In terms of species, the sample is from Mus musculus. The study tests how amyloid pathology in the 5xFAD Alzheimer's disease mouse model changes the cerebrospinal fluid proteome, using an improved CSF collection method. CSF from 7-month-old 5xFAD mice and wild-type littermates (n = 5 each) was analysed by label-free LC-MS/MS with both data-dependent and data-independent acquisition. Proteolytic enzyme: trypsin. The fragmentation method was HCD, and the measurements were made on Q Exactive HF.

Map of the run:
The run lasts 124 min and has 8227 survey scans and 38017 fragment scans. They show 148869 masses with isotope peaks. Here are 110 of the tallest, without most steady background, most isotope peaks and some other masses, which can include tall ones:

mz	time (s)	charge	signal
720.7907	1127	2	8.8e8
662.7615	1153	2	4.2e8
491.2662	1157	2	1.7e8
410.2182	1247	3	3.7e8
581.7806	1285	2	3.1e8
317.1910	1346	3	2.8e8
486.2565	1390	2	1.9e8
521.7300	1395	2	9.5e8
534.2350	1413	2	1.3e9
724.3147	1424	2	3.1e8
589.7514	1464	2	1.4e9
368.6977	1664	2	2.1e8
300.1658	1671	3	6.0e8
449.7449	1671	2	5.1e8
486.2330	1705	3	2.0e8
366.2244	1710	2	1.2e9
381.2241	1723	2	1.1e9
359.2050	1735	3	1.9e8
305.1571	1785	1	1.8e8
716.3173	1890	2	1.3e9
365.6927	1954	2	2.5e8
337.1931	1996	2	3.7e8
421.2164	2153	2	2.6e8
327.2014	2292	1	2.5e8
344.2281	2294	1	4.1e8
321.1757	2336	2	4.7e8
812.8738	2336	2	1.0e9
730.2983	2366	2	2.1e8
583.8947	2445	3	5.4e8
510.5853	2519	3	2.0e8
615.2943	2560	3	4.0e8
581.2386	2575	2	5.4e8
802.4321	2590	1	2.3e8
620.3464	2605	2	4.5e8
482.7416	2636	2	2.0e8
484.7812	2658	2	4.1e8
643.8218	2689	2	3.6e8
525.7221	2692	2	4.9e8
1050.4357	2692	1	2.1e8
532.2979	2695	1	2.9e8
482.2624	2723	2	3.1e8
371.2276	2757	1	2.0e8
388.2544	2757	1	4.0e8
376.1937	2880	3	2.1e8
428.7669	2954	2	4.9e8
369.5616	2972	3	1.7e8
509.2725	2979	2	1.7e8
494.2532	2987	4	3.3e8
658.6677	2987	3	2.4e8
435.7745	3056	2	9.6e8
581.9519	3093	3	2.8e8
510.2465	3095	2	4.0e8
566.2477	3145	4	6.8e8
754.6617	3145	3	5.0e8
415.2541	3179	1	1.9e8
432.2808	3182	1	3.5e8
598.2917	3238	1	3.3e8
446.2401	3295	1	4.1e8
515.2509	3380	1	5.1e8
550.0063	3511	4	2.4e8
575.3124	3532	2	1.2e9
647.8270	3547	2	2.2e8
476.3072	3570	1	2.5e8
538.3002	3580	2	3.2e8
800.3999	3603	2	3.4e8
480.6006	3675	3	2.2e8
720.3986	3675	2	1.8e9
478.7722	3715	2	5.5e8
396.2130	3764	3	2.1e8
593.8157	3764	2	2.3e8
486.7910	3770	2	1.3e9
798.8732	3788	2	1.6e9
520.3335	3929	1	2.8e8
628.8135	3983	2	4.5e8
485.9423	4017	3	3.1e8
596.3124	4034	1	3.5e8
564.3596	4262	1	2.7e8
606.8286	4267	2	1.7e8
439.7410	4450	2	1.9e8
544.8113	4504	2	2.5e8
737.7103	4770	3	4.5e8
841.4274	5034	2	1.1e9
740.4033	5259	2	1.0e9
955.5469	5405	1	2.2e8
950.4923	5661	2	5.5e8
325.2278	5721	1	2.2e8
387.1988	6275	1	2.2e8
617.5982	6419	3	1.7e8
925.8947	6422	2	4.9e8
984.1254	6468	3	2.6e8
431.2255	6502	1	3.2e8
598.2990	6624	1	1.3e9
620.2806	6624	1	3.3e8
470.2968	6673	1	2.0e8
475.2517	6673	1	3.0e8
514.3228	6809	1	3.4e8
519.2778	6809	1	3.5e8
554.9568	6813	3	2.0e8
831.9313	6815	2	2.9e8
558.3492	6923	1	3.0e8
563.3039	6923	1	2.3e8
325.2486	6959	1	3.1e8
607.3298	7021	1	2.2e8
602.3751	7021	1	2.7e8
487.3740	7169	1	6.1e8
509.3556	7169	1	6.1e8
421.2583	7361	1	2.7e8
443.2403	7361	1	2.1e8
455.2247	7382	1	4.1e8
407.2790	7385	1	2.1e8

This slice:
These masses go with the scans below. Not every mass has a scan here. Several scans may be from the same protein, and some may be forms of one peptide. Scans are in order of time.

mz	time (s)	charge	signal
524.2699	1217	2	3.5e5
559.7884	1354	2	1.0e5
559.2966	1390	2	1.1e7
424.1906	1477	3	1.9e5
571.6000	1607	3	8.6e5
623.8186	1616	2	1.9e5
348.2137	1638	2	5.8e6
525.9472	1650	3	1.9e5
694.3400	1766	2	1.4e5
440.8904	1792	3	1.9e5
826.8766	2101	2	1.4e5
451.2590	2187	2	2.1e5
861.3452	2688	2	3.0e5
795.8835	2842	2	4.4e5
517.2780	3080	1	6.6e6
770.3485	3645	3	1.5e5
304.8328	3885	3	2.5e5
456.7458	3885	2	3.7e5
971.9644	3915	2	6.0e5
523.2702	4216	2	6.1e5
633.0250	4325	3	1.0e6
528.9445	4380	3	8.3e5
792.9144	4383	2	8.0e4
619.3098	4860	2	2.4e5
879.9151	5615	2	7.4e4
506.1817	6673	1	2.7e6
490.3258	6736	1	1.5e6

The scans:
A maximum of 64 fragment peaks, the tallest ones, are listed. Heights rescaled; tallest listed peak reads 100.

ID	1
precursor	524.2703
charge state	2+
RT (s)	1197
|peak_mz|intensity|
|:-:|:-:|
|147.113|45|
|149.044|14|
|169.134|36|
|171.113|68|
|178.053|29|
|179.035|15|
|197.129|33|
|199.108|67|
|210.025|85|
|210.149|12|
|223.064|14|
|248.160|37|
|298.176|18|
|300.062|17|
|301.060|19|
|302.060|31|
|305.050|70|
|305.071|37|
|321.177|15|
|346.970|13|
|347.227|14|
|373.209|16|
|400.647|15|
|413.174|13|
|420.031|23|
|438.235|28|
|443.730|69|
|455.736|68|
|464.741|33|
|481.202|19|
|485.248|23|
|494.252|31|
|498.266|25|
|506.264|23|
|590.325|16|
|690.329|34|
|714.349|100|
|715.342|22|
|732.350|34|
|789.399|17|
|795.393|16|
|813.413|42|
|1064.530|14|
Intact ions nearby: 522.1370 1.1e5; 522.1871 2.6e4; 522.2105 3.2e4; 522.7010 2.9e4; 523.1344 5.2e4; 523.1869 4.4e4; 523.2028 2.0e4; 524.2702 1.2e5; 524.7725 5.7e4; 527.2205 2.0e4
Plausible peptides: unidentified

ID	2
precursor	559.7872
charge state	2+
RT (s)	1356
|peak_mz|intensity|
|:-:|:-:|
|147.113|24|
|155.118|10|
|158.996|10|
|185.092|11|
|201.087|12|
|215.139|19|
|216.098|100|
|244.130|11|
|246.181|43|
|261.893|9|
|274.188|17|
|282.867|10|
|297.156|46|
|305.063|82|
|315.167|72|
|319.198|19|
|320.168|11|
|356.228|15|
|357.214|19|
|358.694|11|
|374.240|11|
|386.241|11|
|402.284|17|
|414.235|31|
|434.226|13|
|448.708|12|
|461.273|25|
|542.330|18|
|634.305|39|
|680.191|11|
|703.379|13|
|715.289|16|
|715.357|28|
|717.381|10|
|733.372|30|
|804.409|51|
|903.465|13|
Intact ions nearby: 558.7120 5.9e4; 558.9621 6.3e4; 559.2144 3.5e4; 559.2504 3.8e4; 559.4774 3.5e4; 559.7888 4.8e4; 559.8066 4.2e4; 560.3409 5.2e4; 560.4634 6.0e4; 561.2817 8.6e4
Plausible peptides:
#1 TNVAVAEN[Deamidated]TAK, 0.99
Protein: Augurin (Ecrg4, Q99LS0)
Peak identities:
- y1, 147.113
- y3, 319.198
- y4, 434.226
- y6, 634.305
- y7, 733.372
- y8, 804.409
- b2, 216.098
- b3, 315.167
- y7-H2O, 715.357
- b3-H2O, 297.156
- internal AE, 201.087

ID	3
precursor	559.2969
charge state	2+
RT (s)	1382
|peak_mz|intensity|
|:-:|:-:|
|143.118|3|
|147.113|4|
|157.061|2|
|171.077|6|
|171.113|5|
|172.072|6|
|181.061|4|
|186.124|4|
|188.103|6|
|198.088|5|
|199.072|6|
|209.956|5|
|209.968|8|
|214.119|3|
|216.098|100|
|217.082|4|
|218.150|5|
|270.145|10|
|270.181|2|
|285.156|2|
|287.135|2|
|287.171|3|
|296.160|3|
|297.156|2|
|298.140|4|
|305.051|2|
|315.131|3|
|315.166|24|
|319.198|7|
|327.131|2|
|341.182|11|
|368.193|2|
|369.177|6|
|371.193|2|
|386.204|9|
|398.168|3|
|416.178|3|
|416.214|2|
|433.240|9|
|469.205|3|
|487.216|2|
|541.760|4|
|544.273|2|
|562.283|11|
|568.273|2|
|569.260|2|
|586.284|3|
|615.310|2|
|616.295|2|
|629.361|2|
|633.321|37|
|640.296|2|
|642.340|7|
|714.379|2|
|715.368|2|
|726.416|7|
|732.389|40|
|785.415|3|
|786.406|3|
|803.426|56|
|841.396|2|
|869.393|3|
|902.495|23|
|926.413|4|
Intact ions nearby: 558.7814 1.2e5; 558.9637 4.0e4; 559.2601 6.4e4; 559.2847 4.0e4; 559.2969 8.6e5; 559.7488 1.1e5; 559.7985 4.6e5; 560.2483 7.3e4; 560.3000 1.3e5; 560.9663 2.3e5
Against scan 2, this peptide measures about 0.98 Da lighter. Shared peaks include that scan's b2, b3, y1 and y3. Shifted by that mass: that scan's y4 to 433.240, y6 to 633.321, y7 to 732.389, y8 to 803.426.
Plausible peptides:
#1 TNVAVAENTAK, 0.99
Protein: Augurin (Ecrg4, Q99LS0)
Peak identities:
- y1, 147.113
- y2, 218.150
- y3, 319.198
- y4, 433.240
- y5, 562.283
- y6, 633.321
- y7, 732.389
- y8, 803.426
- y9, 902.495
- b2, 216.098
- b3, 315.166
- b4, 386.204
- y4-NH3, 416.214
- y5-H2O, 544.273
- y6-H2O, 615.310
- y6-NH3, 616.295
- y7-H2O, 714.379
- y7-NH3, 715.368
- y8-H2O, 785.415
- y8-NH3, 786.406
- b2-H2O, 198.088
- b2-NH3, 199.072
- b3-H2O, 297.156
- b3-NH3, 298.140
- b4-H2O, 368.193
- b4-NH3, 369.177
- a2, 188.103
- a3, 287.171
- internal VA-CO, 143.118
- internal VA, 171.113
- internal NV-CO, 186.124
- internal NV, 214.119
- internal VAV, 270.181
- internal NVA, 285.156
- internal NTA, 287.135
- internal AEN, 315.131
- internal AVAE, 371.193
- internal AENT, 416.178

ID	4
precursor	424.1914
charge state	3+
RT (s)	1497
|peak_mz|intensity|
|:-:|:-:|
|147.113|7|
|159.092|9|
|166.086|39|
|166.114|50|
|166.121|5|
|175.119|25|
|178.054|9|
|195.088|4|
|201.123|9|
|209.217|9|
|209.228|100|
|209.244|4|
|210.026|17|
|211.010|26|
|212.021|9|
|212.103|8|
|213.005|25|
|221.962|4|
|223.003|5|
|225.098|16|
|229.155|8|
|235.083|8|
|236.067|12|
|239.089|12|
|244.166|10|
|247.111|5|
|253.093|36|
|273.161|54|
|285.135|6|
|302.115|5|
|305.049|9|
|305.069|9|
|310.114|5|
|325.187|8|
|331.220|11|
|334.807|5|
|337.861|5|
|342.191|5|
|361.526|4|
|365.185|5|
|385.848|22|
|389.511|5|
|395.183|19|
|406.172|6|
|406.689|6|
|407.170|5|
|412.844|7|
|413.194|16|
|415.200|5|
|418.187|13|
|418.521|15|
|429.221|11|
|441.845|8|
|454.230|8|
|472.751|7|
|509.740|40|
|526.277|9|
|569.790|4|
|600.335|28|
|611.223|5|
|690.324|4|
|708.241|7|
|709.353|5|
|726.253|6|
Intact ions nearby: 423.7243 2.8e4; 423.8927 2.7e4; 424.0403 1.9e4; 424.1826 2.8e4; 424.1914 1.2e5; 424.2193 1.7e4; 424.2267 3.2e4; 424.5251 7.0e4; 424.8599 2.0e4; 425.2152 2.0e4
Plausible peptides:
#1 DHGDWDVDRR, 0.99
Protein: Protein CREG1 (Creg1, O88668)
Peak identities:
- y1, 175.119
- y2, 331.220
- y2++, 166.114
- y4++, 273.161
- y8++, 509.740
- y9+++, 385.848
- b2, 253.093
- b3, 310.114
- b5, 611.223
- b6, 726.253
- y3-NH3, 429.221
- y6-NH3++, 415.200
- b2-H2O, 235.083
- b6-H2O, 708.241
- a2, 225.098
- prec-H2O+++, 418.187
- immonium W, 159.092
- prec-H2O+++ M+1, 418.521

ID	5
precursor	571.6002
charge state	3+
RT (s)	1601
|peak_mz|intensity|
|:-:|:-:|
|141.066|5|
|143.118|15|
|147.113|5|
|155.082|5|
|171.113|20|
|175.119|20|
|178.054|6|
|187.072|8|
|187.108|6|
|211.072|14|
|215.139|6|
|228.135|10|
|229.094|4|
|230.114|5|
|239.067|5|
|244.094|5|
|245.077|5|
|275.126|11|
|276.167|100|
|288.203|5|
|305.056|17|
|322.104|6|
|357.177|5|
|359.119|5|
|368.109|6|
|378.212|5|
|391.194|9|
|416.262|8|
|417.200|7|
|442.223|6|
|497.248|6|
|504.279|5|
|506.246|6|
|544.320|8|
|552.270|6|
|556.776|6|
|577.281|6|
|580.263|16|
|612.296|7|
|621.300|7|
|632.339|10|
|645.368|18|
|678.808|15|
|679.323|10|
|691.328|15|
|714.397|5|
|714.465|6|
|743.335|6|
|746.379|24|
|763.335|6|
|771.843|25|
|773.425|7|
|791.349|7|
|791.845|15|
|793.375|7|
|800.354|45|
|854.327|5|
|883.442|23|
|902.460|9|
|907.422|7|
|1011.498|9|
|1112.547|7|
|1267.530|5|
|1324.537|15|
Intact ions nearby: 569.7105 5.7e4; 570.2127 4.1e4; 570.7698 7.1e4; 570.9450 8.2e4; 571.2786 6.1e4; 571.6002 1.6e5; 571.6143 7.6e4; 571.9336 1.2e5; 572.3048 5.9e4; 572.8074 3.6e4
Plausible peptides:
#1 LGGEDETQHNQLDTR, 0.99
Protein: Disintegrin and metalloproteinase domain-containing protein 22 (Adam22, Q9R1V6)
Peak identities:
- y1, 175.119
- y2, 276.167
- y3, 391.194
- y4, 504.279
- y5, 632.339
- y6, 746.379
- y7, 883.442
- y7++, 442.223
- y8, 1011.498
- y9, 1112.547
- y9++, 556.776
- y10++, 621.300
- y11++, 678.808
- y12++, 743.335
- y13++, 771.843
- y14++, 800.354
- b2, 171.113
- b3, 228.135
- b4, 357.177
- y8-H2O++, 497.248
- y10-H2O++, 612.296
- y13-NH3++, 763.335
- y14-H2O++, 791.349
- y14-NH3++, 791.845
- a2, 143.118
- internal GE, 187.072
- internal TQ, 230.114
- internal GGE, 244.094
- internal ED, 245.077
- internal GGED, 359.119
Probably co-isolated: HHAAYVNNLNATEEK (3+, m/z 570.95): y1 147.113, b2 275.126, b4 417.200, y4 506.246, y5 577.281, b5 580.263, y6 691.328, b7 793.375, b8 907.422

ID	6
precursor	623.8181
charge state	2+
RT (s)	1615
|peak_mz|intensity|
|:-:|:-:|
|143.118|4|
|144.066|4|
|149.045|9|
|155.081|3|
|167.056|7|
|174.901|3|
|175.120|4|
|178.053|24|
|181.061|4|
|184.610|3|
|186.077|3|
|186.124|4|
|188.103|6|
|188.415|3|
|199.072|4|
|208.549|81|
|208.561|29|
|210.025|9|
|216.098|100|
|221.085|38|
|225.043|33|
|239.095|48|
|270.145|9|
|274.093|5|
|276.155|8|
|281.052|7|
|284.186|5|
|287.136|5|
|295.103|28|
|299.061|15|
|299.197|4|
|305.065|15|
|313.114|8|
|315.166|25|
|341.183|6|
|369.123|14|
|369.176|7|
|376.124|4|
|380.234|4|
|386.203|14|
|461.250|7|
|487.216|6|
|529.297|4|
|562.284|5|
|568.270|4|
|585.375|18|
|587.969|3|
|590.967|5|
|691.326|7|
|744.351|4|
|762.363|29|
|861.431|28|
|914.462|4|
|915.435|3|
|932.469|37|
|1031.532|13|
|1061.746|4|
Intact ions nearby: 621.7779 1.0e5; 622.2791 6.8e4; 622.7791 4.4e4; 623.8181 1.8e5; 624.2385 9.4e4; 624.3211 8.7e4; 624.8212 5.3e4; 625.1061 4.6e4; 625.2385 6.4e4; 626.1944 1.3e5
Against scan 3, the neutral mass is about 129.04 Da heavier. Shared peaks include scan 3's b2, b3 and b4. Shifted by that mass: scan 3's y1 to 276.155 (y2 here), y4 to 562.284 (y5 here), y5 to 691.326 (y6 here), y6 to 762.363 (y7 here), y7 to 861.431 (y8 here).
Plausible peptides:
#1 TNVAVAENTAKE, 0.99
Protein: Augurin (Ecrg4, Q99LS0)
Peak identities:
- y2, 276.155
- y5, 562.284
- y6, 691.326
- y7, 762.363
- y8, 861.431
- y9, 932.469
- y10, 1031.532
- b2, 216.098
- b3, 315.166
- b4, 386.203
- y7-H2O, 744.351
- y9-H2O, 914.462
- y9-NH3, 915.435
- b2-NH3, 199.072
- b4-NH3, 369.176
- a2, 188.103
- internal NTA, 287.136

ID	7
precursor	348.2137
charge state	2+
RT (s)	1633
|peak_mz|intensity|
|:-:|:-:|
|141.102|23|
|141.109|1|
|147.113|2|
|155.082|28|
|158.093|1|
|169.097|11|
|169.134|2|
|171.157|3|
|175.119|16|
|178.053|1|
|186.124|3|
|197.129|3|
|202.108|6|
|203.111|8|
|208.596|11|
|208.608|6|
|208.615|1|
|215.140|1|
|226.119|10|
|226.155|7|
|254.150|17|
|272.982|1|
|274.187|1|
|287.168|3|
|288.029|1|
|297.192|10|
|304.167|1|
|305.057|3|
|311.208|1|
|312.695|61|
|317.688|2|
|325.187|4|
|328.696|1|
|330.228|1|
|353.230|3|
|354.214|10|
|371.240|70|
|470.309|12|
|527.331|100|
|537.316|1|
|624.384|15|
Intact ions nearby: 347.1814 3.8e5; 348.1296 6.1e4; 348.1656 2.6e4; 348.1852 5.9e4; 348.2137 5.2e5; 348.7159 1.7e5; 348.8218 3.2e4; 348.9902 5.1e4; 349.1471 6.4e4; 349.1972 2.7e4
Plausible peptides:
#1 APGVPVR, 0.99
Protein: Immunoglobulin lambda variable 2 (P01728)
Peak identities:
- y1, 175.119
- y2, 274.187
- y3, 371.240
- y4, 470.309
- y5, 527.331
- y6, 624.384
- y6++, 312.695
- b2, 169.097
- b3, 226.119
- b4, 325.187
- y1-NH3, 158.093
- y3-H2O, 353.230
- y3-NH3, 354.214
- a2, 141.102
- a4, 297.192
- internal PG, 155.082
- internal VP-CO, 169.134
- internal VP, 197.129
- internal PGV, 254.150

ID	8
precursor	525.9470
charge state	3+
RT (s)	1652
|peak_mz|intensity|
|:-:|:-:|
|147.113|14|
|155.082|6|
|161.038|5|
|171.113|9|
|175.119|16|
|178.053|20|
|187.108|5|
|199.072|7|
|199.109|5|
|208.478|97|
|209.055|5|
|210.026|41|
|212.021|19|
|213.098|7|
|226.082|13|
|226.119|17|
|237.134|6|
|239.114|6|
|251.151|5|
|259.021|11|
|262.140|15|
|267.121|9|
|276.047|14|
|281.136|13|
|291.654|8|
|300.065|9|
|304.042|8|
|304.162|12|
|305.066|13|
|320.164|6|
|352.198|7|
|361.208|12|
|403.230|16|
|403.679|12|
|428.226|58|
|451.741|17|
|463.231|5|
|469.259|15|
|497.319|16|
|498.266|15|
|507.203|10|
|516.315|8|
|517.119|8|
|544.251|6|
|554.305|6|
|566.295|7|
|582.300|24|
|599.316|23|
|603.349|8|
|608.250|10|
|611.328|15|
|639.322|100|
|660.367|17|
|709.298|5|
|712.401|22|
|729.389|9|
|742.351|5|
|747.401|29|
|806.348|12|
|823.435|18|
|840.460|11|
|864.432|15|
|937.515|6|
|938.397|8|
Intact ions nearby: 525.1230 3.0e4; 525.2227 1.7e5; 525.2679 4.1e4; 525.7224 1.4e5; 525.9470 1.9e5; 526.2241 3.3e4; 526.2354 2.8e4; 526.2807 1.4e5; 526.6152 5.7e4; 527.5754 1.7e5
Plausible peptides:
#1 VRGDPGGPQLTHVDK, 0.99
Protein: Disintegrin and metalloproteinase domain-containing protein 22 (Adam22, Q9R1V6)
Peak identities:
- y1, 147.113
- y2, 262.140
- y3, 361.208
- y4, 498.266
- y5, 599.316
- y6, 712.401
- y7, 840.460
- y8, 937.515
- y8++, 469.259
- b4, 428.226
- b6, 582.300
- b6++, 291.654
- b7, 639.322
- b7++, 320.164
- b9, 864.432
- y7-NH3, 823.435
- y11-NH3++, 566.295
- a6, 554.305
- a7, 611.328
- internal LTH, 352.198

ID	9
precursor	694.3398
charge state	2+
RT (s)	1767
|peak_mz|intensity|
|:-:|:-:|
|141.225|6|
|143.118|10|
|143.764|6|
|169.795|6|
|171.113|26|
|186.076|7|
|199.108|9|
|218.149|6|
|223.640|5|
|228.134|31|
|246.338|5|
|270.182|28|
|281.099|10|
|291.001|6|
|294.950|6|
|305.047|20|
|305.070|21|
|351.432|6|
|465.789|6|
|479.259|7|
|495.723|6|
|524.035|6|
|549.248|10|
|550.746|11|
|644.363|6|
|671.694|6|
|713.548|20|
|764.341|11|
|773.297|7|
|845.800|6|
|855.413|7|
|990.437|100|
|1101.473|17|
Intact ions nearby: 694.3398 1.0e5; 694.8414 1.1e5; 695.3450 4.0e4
Plausible peptides:
#1 GLVQPESQSEDAK, 0.99
Protein: Transport and Golgi organization protein 1 homolog (Mia3, Q8BI84)
Peak identities:
- y2, 218.149
- y5, 549.248
- y7, 764.341
- y9, 990.437
- y9++, 495.723
- b2, 171.113
- b3, 270.182
- y10-NH3, 1101.473
- y10-H2O++, 550.746
- a2, 143.118
- internal VQ, 228.134

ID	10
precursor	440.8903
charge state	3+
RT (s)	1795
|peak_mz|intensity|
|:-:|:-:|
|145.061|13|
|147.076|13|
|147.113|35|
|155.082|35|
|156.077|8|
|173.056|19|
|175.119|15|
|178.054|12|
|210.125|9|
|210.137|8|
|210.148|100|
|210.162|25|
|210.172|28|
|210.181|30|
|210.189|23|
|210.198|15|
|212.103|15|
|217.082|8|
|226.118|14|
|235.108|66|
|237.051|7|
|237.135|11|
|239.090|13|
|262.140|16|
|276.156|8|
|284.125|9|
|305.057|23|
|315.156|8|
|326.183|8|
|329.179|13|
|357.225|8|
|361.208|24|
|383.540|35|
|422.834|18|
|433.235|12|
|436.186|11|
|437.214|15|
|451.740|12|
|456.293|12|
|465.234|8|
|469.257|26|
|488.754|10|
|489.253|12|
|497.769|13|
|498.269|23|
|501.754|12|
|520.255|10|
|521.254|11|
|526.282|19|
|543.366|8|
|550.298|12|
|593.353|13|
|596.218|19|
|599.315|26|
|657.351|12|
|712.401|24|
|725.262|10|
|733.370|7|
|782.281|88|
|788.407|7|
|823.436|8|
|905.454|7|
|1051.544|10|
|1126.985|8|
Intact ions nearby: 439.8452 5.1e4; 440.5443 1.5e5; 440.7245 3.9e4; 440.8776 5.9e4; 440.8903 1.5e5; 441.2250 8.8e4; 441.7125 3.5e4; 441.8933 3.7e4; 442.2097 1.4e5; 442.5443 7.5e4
Compared with scan 8, the neutral mass is about 255.17 Da lighter. Shared peaks include scan 8's y1, y2, y3, y4, y5, y6 and y8++. Moved by the same mass: scan 8's b4 to 173.056 (b2 here).
Plausible peptides:
#1 GDPGGPQLTHVDK, 0.99
Protein: Disintegrin and metalloproteinase domain-containing protein 22 (Adam22, Q9R1V6)
Peak identities:
- y1, 147.113
- y2, 262.140
- y3, 361.208
- y4, 498.269
- y5, 599.315
- y6, 712.401
- y8++, 469.257
- y9++, 497.769
- y10, 1051.544
- y10++, 526.282
- y11+++, 383.540
- b2, 173.056
- y7-NH3, 823.436
- y9-NH3++, 489.253
- b11-H2O++, 521.254
- a2, 145.061
- internal PGG, 212.103
- internal PGGPQ, 437.214
- internal PGGPQL, 550.298

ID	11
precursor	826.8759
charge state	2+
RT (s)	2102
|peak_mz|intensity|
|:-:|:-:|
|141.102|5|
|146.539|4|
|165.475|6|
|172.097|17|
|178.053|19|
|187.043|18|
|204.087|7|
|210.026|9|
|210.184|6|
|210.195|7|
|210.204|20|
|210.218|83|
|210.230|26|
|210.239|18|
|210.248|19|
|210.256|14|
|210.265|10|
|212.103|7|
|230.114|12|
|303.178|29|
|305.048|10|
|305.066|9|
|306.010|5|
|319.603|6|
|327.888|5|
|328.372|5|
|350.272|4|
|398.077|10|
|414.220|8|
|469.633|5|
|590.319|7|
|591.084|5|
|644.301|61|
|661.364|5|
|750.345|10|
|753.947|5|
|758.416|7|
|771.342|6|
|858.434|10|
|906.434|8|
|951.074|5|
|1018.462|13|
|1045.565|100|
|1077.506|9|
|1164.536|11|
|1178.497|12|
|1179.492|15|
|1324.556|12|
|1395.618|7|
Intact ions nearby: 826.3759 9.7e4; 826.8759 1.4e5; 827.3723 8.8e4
Plausible peptides:
#1 AGTVC[Carbamidomethyl]SGNGVC[Carbamidomethyl]SNELK, 0.90
Protein: Disintegrin and metalloproteinase domain-containing protein 22 (Adam22, Q9R1V6)
Peak identities:
- y5, 590.319
- y6, 750.345
- y8, 906.434
- y10, 1077.506
- y11, 1164.536
- y12, 1324.556
- b3, 230.114
- b3-H2O, 212.103

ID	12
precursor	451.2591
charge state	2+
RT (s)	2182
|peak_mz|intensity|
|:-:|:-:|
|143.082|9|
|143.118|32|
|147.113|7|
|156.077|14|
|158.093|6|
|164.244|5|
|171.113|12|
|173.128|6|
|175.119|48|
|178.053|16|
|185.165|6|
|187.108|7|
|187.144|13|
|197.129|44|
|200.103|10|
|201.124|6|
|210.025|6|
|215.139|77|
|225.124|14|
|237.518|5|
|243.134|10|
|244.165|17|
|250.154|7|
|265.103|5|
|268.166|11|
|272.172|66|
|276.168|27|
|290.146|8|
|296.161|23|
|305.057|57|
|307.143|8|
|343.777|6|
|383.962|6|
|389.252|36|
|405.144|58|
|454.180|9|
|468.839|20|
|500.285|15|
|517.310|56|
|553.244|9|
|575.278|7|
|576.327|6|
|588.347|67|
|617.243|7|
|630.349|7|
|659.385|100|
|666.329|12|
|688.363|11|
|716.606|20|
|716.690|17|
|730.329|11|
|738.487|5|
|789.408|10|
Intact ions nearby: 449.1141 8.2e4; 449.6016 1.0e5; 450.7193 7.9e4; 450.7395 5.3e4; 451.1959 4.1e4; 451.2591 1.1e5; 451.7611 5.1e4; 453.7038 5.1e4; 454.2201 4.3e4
Plausible peptides:
#1 ELAAQITR, 0.99
Protein: alpha-1,2-Mannosidase (Man1c1, Q6NXK9)
Peak identities:
- y1, 175.119
- y2, 276.168
- y3, 389.252
- y4, 517.310
- y5, 588.347
- y6, 659.385
- b2, 243.134
- y1-NH3, 158.093
- y4-NH3, 500.285
- y4-H2O++, 250.154
- b2-H2O, 225.124
- b3-H2O, 296.161
- a2, 215.139
- internal AA, 143.082
- internal AQ, 200.103

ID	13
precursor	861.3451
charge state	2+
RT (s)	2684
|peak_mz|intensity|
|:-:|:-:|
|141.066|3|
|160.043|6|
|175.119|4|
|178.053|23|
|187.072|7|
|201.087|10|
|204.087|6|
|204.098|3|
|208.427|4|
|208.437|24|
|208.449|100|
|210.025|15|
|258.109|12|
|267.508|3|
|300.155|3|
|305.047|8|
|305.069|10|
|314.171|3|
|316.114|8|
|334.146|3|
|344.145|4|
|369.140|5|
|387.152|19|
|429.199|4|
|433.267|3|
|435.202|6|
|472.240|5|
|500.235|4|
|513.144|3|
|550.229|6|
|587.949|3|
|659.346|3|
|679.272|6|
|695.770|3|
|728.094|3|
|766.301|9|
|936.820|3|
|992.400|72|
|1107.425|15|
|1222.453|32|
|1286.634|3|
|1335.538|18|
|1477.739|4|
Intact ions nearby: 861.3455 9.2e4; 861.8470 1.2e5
Plausible peptides:
#1 ADAELDDPESEDMER, 0.99
Protein: Voltage-dependent calcium channel subunit alpha-2/delta-2 (Cacna2d2, Q6PHS9)
Peak identities:
- y1, 175.119
- y3, 435.202
- y4, 550.229
- y5, 679.272
- y6, 766.301
- y8, 992.400
- y9, 1107.425
- y10, 1222.453
- y11, 1335.538
- b2, 187.072
- b3, 258.109
- b4, 387.152
- b5, 500.235
- b4-H2O, 369.140
- a5, 472.240
- internal AE, 201.087
- internal AEL, 314.171
- internal DAE, 316.114
- internal LDD, 344.145
- internal DAEL, 429.199

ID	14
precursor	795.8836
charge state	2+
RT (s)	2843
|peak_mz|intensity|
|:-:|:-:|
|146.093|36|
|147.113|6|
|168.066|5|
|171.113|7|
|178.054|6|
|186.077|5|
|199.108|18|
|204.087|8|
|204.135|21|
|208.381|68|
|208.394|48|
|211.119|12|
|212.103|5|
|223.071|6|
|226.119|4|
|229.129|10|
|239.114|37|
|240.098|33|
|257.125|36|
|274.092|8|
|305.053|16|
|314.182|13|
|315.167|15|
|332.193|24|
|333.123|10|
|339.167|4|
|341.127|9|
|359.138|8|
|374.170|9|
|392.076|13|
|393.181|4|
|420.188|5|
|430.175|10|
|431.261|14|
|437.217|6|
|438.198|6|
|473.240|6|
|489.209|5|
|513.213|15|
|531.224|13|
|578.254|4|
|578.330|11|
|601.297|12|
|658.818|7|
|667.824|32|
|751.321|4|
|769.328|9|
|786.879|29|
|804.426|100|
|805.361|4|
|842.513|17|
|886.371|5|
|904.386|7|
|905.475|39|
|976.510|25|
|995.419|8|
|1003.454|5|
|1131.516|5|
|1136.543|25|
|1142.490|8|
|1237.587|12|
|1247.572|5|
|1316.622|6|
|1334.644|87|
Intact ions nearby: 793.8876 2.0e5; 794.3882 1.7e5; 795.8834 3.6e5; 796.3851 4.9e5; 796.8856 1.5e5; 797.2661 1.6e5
Plausible peptides:
#1 QQPTC[Carbamidomethyl]ATPEFVQGK, 0.99
Protein: Leucine-rich repeat and immunoglobulin-like domain-containing nogo receptor-interacting protein 1 (Lingo1, Q9D1T0)
Peak identities:
- y1, 147.113
- y2, 204.135
- y3, 332.193
- y4, 431.261
- y5, 578.330
- y7, 804.426
- y8, 905.475
- y9, 976.510
- y10, 1136.543
- y11, 1237.587
- y12, 1334.644
- y12++, 667.824
- b2, 257.125
- y3-H2O, 314.182
- y3-NH3, 315.167
- y12-H2O, 1316.622
- y12-H2O++, 658.818
- b2-H2O, 239.114
- b2-NH3, 240.098
- b4-H2O, 437.217
- b4-NH3, 438.198
- b7-H2O, 769.328
- b9-H2O, 995.419
- b10-H2O, 1142.490
- a2, 229.129
- prec-H2O++, 786.879
- internal PT-CO, 171.113
- internal PT, 199.108
- internal QP, 226.119
- internal TC[Carbamidomethyl]A, 333.123
- internal PTC[Carbamidomethyl]-H2O, 341.127
- internal PTC[Carbamidomethyl], 359.138
- internal PEF, 374.170
- internal PTC[Carbamidomethyl]A, 430.175
- internal PEFV, 473.240
- internal PTC[Carbamidomethyl]AT, 531.224
- internal PEFVQ, 601.297

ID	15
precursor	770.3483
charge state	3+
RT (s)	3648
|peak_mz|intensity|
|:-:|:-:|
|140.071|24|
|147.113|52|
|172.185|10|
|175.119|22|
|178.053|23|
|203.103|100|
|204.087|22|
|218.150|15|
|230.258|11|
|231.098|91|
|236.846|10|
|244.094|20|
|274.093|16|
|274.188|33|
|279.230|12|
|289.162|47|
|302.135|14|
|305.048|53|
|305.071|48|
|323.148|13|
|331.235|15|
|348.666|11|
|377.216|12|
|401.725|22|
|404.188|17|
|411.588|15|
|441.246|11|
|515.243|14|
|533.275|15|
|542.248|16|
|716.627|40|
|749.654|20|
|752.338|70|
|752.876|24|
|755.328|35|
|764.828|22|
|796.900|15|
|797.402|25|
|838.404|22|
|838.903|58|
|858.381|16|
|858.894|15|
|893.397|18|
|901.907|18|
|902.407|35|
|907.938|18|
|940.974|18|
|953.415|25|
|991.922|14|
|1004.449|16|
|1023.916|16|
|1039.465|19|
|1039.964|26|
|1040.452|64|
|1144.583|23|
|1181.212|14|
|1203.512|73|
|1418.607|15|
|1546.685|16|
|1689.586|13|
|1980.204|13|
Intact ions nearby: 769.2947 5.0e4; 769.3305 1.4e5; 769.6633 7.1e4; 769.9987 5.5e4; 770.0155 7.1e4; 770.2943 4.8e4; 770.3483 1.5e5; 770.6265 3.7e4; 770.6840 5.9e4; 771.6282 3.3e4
Plausible peptides:
#1 TEAGFSGIQDVYSSNPNHDNR isolated at M+1, 0.98
Protein: alpha-1,2-Mannosidase (Man1c1, Q6NXK9)
Peak identities:
- y1, 175.119
- y2, 289.162
- y3, 404.188
- y6, 752.338
- y8, 953.415
- y9, 1040.452
- y10, 1203.512
- y15++, 858.381
- y16++, 901.907
- y19++, 1039.465
- b2, 231.098
- b3, 302.135
- y13-NH3++, 764.828
- y16-NH3++, 893.397
- a2, 203.103
- y16++ M+1, 902.407
- y19++ M+1, 1039.964

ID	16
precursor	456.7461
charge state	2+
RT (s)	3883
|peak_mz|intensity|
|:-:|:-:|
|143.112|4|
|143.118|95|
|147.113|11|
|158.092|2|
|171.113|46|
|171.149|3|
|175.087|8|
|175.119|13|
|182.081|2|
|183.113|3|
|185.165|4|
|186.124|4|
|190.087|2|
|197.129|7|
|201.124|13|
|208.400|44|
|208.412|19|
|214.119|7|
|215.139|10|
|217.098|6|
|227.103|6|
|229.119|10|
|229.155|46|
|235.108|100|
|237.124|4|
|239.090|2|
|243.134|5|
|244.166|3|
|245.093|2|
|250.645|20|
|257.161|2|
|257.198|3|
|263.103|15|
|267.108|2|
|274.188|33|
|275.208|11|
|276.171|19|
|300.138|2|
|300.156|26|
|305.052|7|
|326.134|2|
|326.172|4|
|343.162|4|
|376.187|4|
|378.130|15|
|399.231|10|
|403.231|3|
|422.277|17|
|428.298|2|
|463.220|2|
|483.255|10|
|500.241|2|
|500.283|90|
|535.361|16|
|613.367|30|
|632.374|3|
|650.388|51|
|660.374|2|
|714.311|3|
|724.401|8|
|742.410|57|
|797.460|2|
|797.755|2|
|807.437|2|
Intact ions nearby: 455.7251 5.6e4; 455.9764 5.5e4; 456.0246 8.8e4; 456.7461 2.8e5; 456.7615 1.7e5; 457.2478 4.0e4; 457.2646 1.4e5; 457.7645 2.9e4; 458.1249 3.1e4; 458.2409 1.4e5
Plausible peptides:
#1 DFDIFKK, 0.99
Protein: Complement C2 (C2, P21180)
Peak identities:
- y1, 147.113
- y2, 275.208
- y3, 422.277
- y4, 535.361
- y5, 650.388
- y6, 797.460
- y6++, 399.231
- b2, 263.103
- b3, 378.130
- y2-H2O, 257.198
- y5-H2O, 632.374
- b2-H2O, 245.093
- a2, 235.108
- internal FDI, 376.187

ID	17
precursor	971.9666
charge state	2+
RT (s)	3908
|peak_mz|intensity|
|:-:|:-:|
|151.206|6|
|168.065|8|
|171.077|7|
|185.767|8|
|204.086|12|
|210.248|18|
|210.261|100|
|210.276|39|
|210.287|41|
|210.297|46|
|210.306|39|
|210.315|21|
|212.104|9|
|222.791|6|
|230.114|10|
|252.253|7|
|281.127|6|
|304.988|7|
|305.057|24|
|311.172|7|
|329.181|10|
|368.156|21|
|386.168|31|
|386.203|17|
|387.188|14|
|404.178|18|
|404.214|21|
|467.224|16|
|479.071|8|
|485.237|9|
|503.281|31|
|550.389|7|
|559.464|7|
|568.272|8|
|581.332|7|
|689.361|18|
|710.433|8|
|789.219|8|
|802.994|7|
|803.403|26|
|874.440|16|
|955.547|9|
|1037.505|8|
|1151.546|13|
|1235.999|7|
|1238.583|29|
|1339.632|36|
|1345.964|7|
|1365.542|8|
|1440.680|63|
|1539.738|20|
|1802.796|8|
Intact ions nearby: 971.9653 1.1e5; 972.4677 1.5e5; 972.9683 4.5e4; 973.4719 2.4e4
Plausible peptides:
#1 SSTGAVTTSNYANWVQEK, 0.99
Protein: Immunoglobulin lambda variable 2 (P01728)
Peak identities:
- y3, 404.214
- y4, 503.281
- y5, 689.361
- y6, 803.403
- y7, 874.440
- y8, 1037.505
- y9, 1151.546
- y10, 1238.583
- y11, 1339.632
- y12, 1440.680
- b5, 404.178
- y3-H2O, 386.203
- y3-NH3, 387.188
- b5-H2O, 386.168
- b6-H2O, 485.237
- internal TGA-H2O, 212.104
- internal TGA, 230.114
- internal TGAV, 329.181

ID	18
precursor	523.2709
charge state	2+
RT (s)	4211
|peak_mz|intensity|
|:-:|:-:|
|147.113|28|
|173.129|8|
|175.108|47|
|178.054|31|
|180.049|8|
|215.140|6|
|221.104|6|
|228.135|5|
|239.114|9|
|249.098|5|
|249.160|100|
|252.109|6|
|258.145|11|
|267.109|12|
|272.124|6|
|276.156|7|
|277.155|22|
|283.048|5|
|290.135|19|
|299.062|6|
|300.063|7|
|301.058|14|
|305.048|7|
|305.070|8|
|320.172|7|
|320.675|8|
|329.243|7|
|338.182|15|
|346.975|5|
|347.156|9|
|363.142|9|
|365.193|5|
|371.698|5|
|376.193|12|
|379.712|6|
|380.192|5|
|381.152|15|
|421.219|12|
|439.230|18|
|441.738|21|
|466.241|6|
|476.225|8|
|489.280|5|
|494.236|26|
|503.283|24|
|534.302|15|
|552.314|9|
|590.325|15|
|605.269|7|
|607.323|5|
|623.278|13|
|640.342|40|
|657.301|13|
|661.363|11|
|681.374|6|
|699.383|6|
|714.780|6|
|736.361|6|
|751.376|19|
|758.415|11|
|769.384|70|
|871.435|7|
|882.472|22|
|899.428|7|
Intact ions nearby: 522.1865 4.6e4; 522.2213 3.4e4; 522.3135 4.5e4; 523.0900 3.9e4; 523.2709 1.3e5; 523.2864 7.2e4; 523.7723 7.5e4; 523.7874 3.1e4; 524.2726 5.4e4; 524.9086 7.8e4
Plausible peptides:
#1 HNEIYEIK, 0.55
Protein: Leucine-rich repeat-containing G-protein coupled receptor 5 (Lgr5, Q9Z1P4), if the peptide is right
Peak identities:
- y1, 147.113
- b2, 252.109
- b3, 381.152
- b4, 494.236
- b5, 657.301
- b7, 899.428
- b3-H2O, 363.142
- b4-H2O, 476.225
- a4, 466.241
- a7, 871.435

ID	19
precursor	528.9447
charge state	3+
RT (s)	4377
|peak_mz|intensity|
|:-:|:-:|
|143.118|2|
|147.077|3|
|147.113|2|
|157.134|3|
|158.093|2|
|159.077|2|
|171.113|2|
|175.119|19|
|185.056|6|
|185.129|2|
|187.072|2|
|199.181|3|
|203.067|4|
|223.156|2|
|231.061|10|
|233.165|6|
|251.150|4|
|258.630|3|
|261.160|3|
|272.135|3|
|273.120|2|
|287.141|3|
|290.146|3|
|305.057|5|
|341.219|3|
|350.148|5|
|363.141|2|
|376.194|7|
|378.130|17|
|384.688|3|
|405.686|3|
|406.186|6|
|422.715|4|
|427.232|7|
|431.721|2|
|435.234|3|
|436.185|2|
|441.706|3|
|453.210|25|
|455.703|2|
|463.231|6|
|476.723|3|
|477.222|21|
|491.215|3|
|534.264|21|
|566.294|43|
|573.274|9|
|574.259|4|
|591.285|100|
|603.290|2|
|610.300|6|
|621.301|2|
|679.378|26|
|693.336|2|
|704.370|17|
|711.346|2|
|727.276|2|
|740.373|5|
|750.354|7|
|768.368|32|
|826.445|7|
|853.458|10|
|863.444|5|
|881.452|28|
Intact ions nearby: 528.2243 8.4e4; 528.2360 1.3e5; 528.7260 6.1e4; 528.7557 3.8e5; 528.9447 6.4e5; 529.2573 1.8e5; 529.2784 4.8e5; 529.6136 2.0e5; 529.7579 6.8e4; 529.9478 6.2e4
Plausible peptides:
#1 PDHLFTGLIGGTSNR, 0.99
Protein: Immunoglobulin lambda variable 2 (P01728)
Peak identities:
- y1, 175.119
- y3, 376.194
- y5, 534.264
- y6, 591.285
- y7, 704.370
- b3, 350.148
- b4, 463.231
- b5, 610.300
- b6, 711.346
- b7, 768.368
- b7++, 384.688
- b8, 881.452
- y1-NH3, 158.093
- y2-NH3, 272.135
- y5-H2O++, 258.630
- y6-H2O, 573.274
- y6-NH3, 574.259
- y6-H2O++, 287.141
- b6-H2O, 693.336
- b7-H2O, 750.354
- b8-H2O, 863.444
- a4, 435.234
- a7, 740.373
- a8, 853.458
- internal GL-CO, 143.118
- internal TG, 159.077
- internal GL, 171.113
- internal HL-CO, 223.156
- internal LF-CO, 233.165
- internal HL, 251.150
- internal LF, 261.160
- internal GLIG, 341.219

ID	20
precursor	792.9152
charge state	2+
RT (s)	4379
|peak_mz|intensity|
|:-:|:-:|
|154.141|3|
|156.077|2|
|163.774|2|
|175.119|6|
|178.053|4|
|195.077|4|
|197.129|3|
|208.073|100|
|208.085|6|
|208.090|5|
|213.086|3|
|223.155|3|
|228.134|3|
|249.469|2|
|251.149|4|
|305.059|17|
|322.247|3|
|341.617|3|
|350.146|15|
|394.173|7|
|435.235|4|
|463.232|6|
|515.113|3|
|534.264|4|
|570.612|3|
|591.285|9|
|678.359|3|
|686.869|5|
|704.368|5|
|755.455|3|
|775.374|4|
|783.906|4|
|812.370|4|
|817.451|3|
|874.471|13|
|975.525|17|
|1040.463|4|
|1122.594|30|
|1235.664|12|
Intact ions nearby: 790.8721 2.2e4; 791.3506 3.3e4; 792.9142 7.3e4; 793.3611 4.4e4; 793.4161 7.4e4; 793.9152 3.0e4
The same neutral mass as scan 19, at another charge and at about the same time. The peaks in common include that scan's b3, b4, y1, y5, y6 and y7.
Plausible peptides:
#1 PDHLFTGLIGGTSNR, 0.99
Protein: Immunoglobulin lambda variable 2 (P01728)
Peak identities:
- y1, 175.119
- y5, 534.264
- y6, 591.285
- y7, 704.368
- y8, 817.451
- y9, 874.471
- y10, 975.525
- y11, 1122.594
- y12, 1235.664
- y13++, 686.869
- b2, 213.086
- b3, 350.146
- b4, 463.232
- y13-NH3++, 678.359
- b2-H2O, 195.077
- a4, 435.235
- prec-H2O++, 783.906
- internal HL-CO, 223.155
- internal IGG, 228.134
- internal HL, 251.149

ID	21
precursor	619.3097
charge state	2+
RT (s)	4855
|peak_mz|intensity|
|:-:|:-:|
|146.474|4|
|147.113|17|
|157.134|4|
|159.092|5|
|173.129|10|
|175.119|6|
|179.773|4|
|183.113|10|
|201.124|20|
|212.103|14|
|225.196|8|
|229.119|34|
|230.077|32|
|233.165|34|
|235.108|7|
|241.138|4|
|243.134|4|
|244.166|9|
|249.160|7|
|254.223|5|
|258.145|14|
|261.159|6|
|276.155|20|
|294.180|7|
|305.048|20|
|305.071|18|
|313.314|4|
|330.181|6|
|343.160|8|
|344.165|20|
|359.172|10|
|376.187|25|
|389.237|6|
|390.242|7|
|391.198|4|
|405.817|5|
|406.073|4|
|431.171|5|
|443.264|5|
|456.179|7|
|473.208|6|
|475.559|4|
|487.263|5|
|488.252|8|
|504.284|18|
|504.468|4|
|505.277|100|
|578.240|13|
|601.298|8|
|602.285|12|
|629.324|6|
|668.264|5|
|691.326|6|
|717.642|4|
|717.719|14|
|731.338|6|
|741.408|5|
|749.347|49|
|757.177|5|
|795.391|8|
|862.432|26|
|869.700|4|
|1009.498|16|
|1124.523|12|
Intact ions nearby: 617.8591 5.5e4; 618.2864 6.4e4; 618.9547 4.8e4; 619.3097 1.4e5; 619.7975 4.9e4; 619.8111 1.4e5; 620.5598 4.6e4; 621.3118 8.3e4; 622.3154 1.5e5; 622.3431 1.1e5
Plausible peptides:
#1 LDFIEDPNFK, 0.99
Protein: Voltage-dependent calcium channel subunit alpha-2/delta-2 (Cacna2d2, Q6PHS9)
Peak identities:
- y1, 147.113
- y2, 294.180
- y4, 505.277
- y6, 749.347
- y7, 862.432
- y8, 1009.498
- y9, 1124.523
- b2, 229.119
- b3, 376.187
- y3-NH3, 391.198
- y4-NH3, 488.252
- y6-H2O, 731.338
- a2, 201.124
- internal PN, 212.103
- internal FI-CO, 233.165
- internal IE, 243.134
- internal FI, 261.159
- internal PNF, 359.172

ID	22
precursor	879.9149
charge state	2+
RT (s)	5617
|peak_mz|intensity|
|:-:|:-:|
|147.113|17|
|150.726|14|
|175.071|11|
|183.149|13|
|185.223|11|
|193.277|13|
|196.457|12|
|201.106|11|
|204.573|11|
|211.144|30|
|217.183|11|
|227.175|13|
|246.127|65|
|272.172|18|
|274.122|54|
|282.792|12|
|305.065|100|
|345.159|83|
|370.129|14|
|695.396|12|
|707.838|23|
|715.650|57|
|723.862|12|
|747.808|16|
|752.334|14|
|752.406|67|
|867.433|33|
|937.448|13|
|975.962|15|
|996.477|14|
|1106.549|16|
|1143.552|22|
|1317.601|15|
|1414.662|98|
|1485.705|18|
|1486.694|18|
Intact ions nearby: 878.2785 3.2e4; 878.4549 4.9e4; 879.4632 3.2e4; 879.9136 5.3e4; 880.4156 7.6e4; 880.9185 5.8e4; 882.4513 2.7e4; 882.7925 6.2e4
Plausible peptides:
#1 C[Carbamidomethyl]LAPSSFEN[Deamidated]GIYFPR, 0.99
Protein: Complement C2 (C2, P21180)
Peak identities:
- y2, 272.172
- y5, 695.396
- y6, 752.406
- y7, 867.433
- y8, 996.477
- y9, 1143.552
- y11, 1317.601
- y12, 1414.662
- y12++, 707.838
- y13, 1485.705
- b2, 274.122
- b3, 345.159
- a2, 246.127
- internal SS, 175.071

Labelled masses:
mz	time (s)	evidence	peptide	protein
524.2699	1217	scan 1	no label	-
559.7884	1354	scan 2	TNVAVAEN[Deamidated]TAK	Ecrg4
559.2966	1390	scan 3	TNVAVAENTAK	Ecrg4
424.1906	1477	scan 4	DHGDWDVDRR	Creg1
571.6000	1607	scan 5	LGGEDETQHNQLDTR	Adam22
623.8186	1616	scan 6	TNVAVAENTAKE	Ecrg4
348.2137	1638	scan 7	APGVPVR	Immunoglobulin lambda variable 2 (P01728)
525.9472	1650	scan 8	VRGDPGGPQLTHVDK	Adam22
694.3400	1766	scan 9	GLVQPESQSEDAK	Mia3
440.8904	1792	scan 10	GDPGGPQLTHVDK	Adam22
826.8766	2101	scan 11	AGTVC[Carbamidomethyl]SGNGVC[Carbamidomethyl]SNELK	Adam22
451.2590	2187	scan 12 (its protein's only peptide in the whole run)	ELAAQITR	Man1c1 (rests on one peptide)
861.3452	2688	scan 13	ADAELDDPESEDMER	Cacna2d2
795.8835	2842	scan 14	QQPTC[Carbamidomethyl]ATPEFVQGK	Lingo1
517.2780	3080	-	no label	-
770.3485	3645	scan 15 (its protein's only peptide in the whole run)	TEAGFSGIQDVYSSNPNHDNR isolated at M+1	Man1c1 (rests on one peptide)
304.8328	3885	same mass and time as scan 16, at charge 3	DFDIFKK	C2
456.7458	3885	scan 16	DFDIFKK	C2
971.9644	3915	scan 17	SSTGAVTTSNYANWVQEK	Immunoglobulin lambda variable 2 (P01728)
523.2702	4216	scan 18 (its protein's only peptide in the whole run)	HNEIYEIK (uncertain)	Lgr5, if the peptide is right (rests on one peptide)
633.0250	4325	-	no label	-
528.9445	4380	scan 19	PDHLFTGLIGGTSNR	Immunoglobulin lambda variable 2 (P01728)
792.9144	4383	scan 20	PDHLFTGLIGGTSNR	Immunoglobulin lambda variable 2 (P01728)
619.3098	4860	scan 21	LDFIEDPNFK	Cacna2d2
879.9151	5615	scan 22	C[Carbamidomethyl]LAPSSFEN[Deamidated]GIYFPR	C2
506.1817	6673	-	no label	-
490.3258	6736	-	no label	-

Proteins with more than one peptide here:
- Scans 2, 3 and 6: 2 peptides of Augurin (Ecrg4, Q99LS0). These scans cover residues 49-60 of its 148 residues.
- Scans 5, 8, 10 and 11: 4 peptides of Disintegrin and metalloproteinase domain-containing protein 22 (Adam22, Q9R1V6). These scans cover residues 57-86 and 682-697 of its 904 residues.
- Scans 7, 17, 19 and 20: 3 peptides of Immunoglobulin lambda variable 2 (P01728). These scans cover residues 43-82 of its 117 residues.
- Scans 12 and 15: 2 peptides of alpha-1,2-Mannosidase (Man1c1, Q6NXK9). These scans cover residues 471-478 and 553-573 of its 625 residues.
- Scans 13 and 21: 2 peptides of Voltage-dependent calcium channel subunit alpha-2/delta-2 (Cacna2d2, Q6PHS9). These scans cover residues 169-183 and 192-201 of its 1154 residues.
- Scans 16 and 22: 2 peptides of Complement C2 (C2, P21180). These scans cover residues 94-108 and 276-282 of its 760 residues.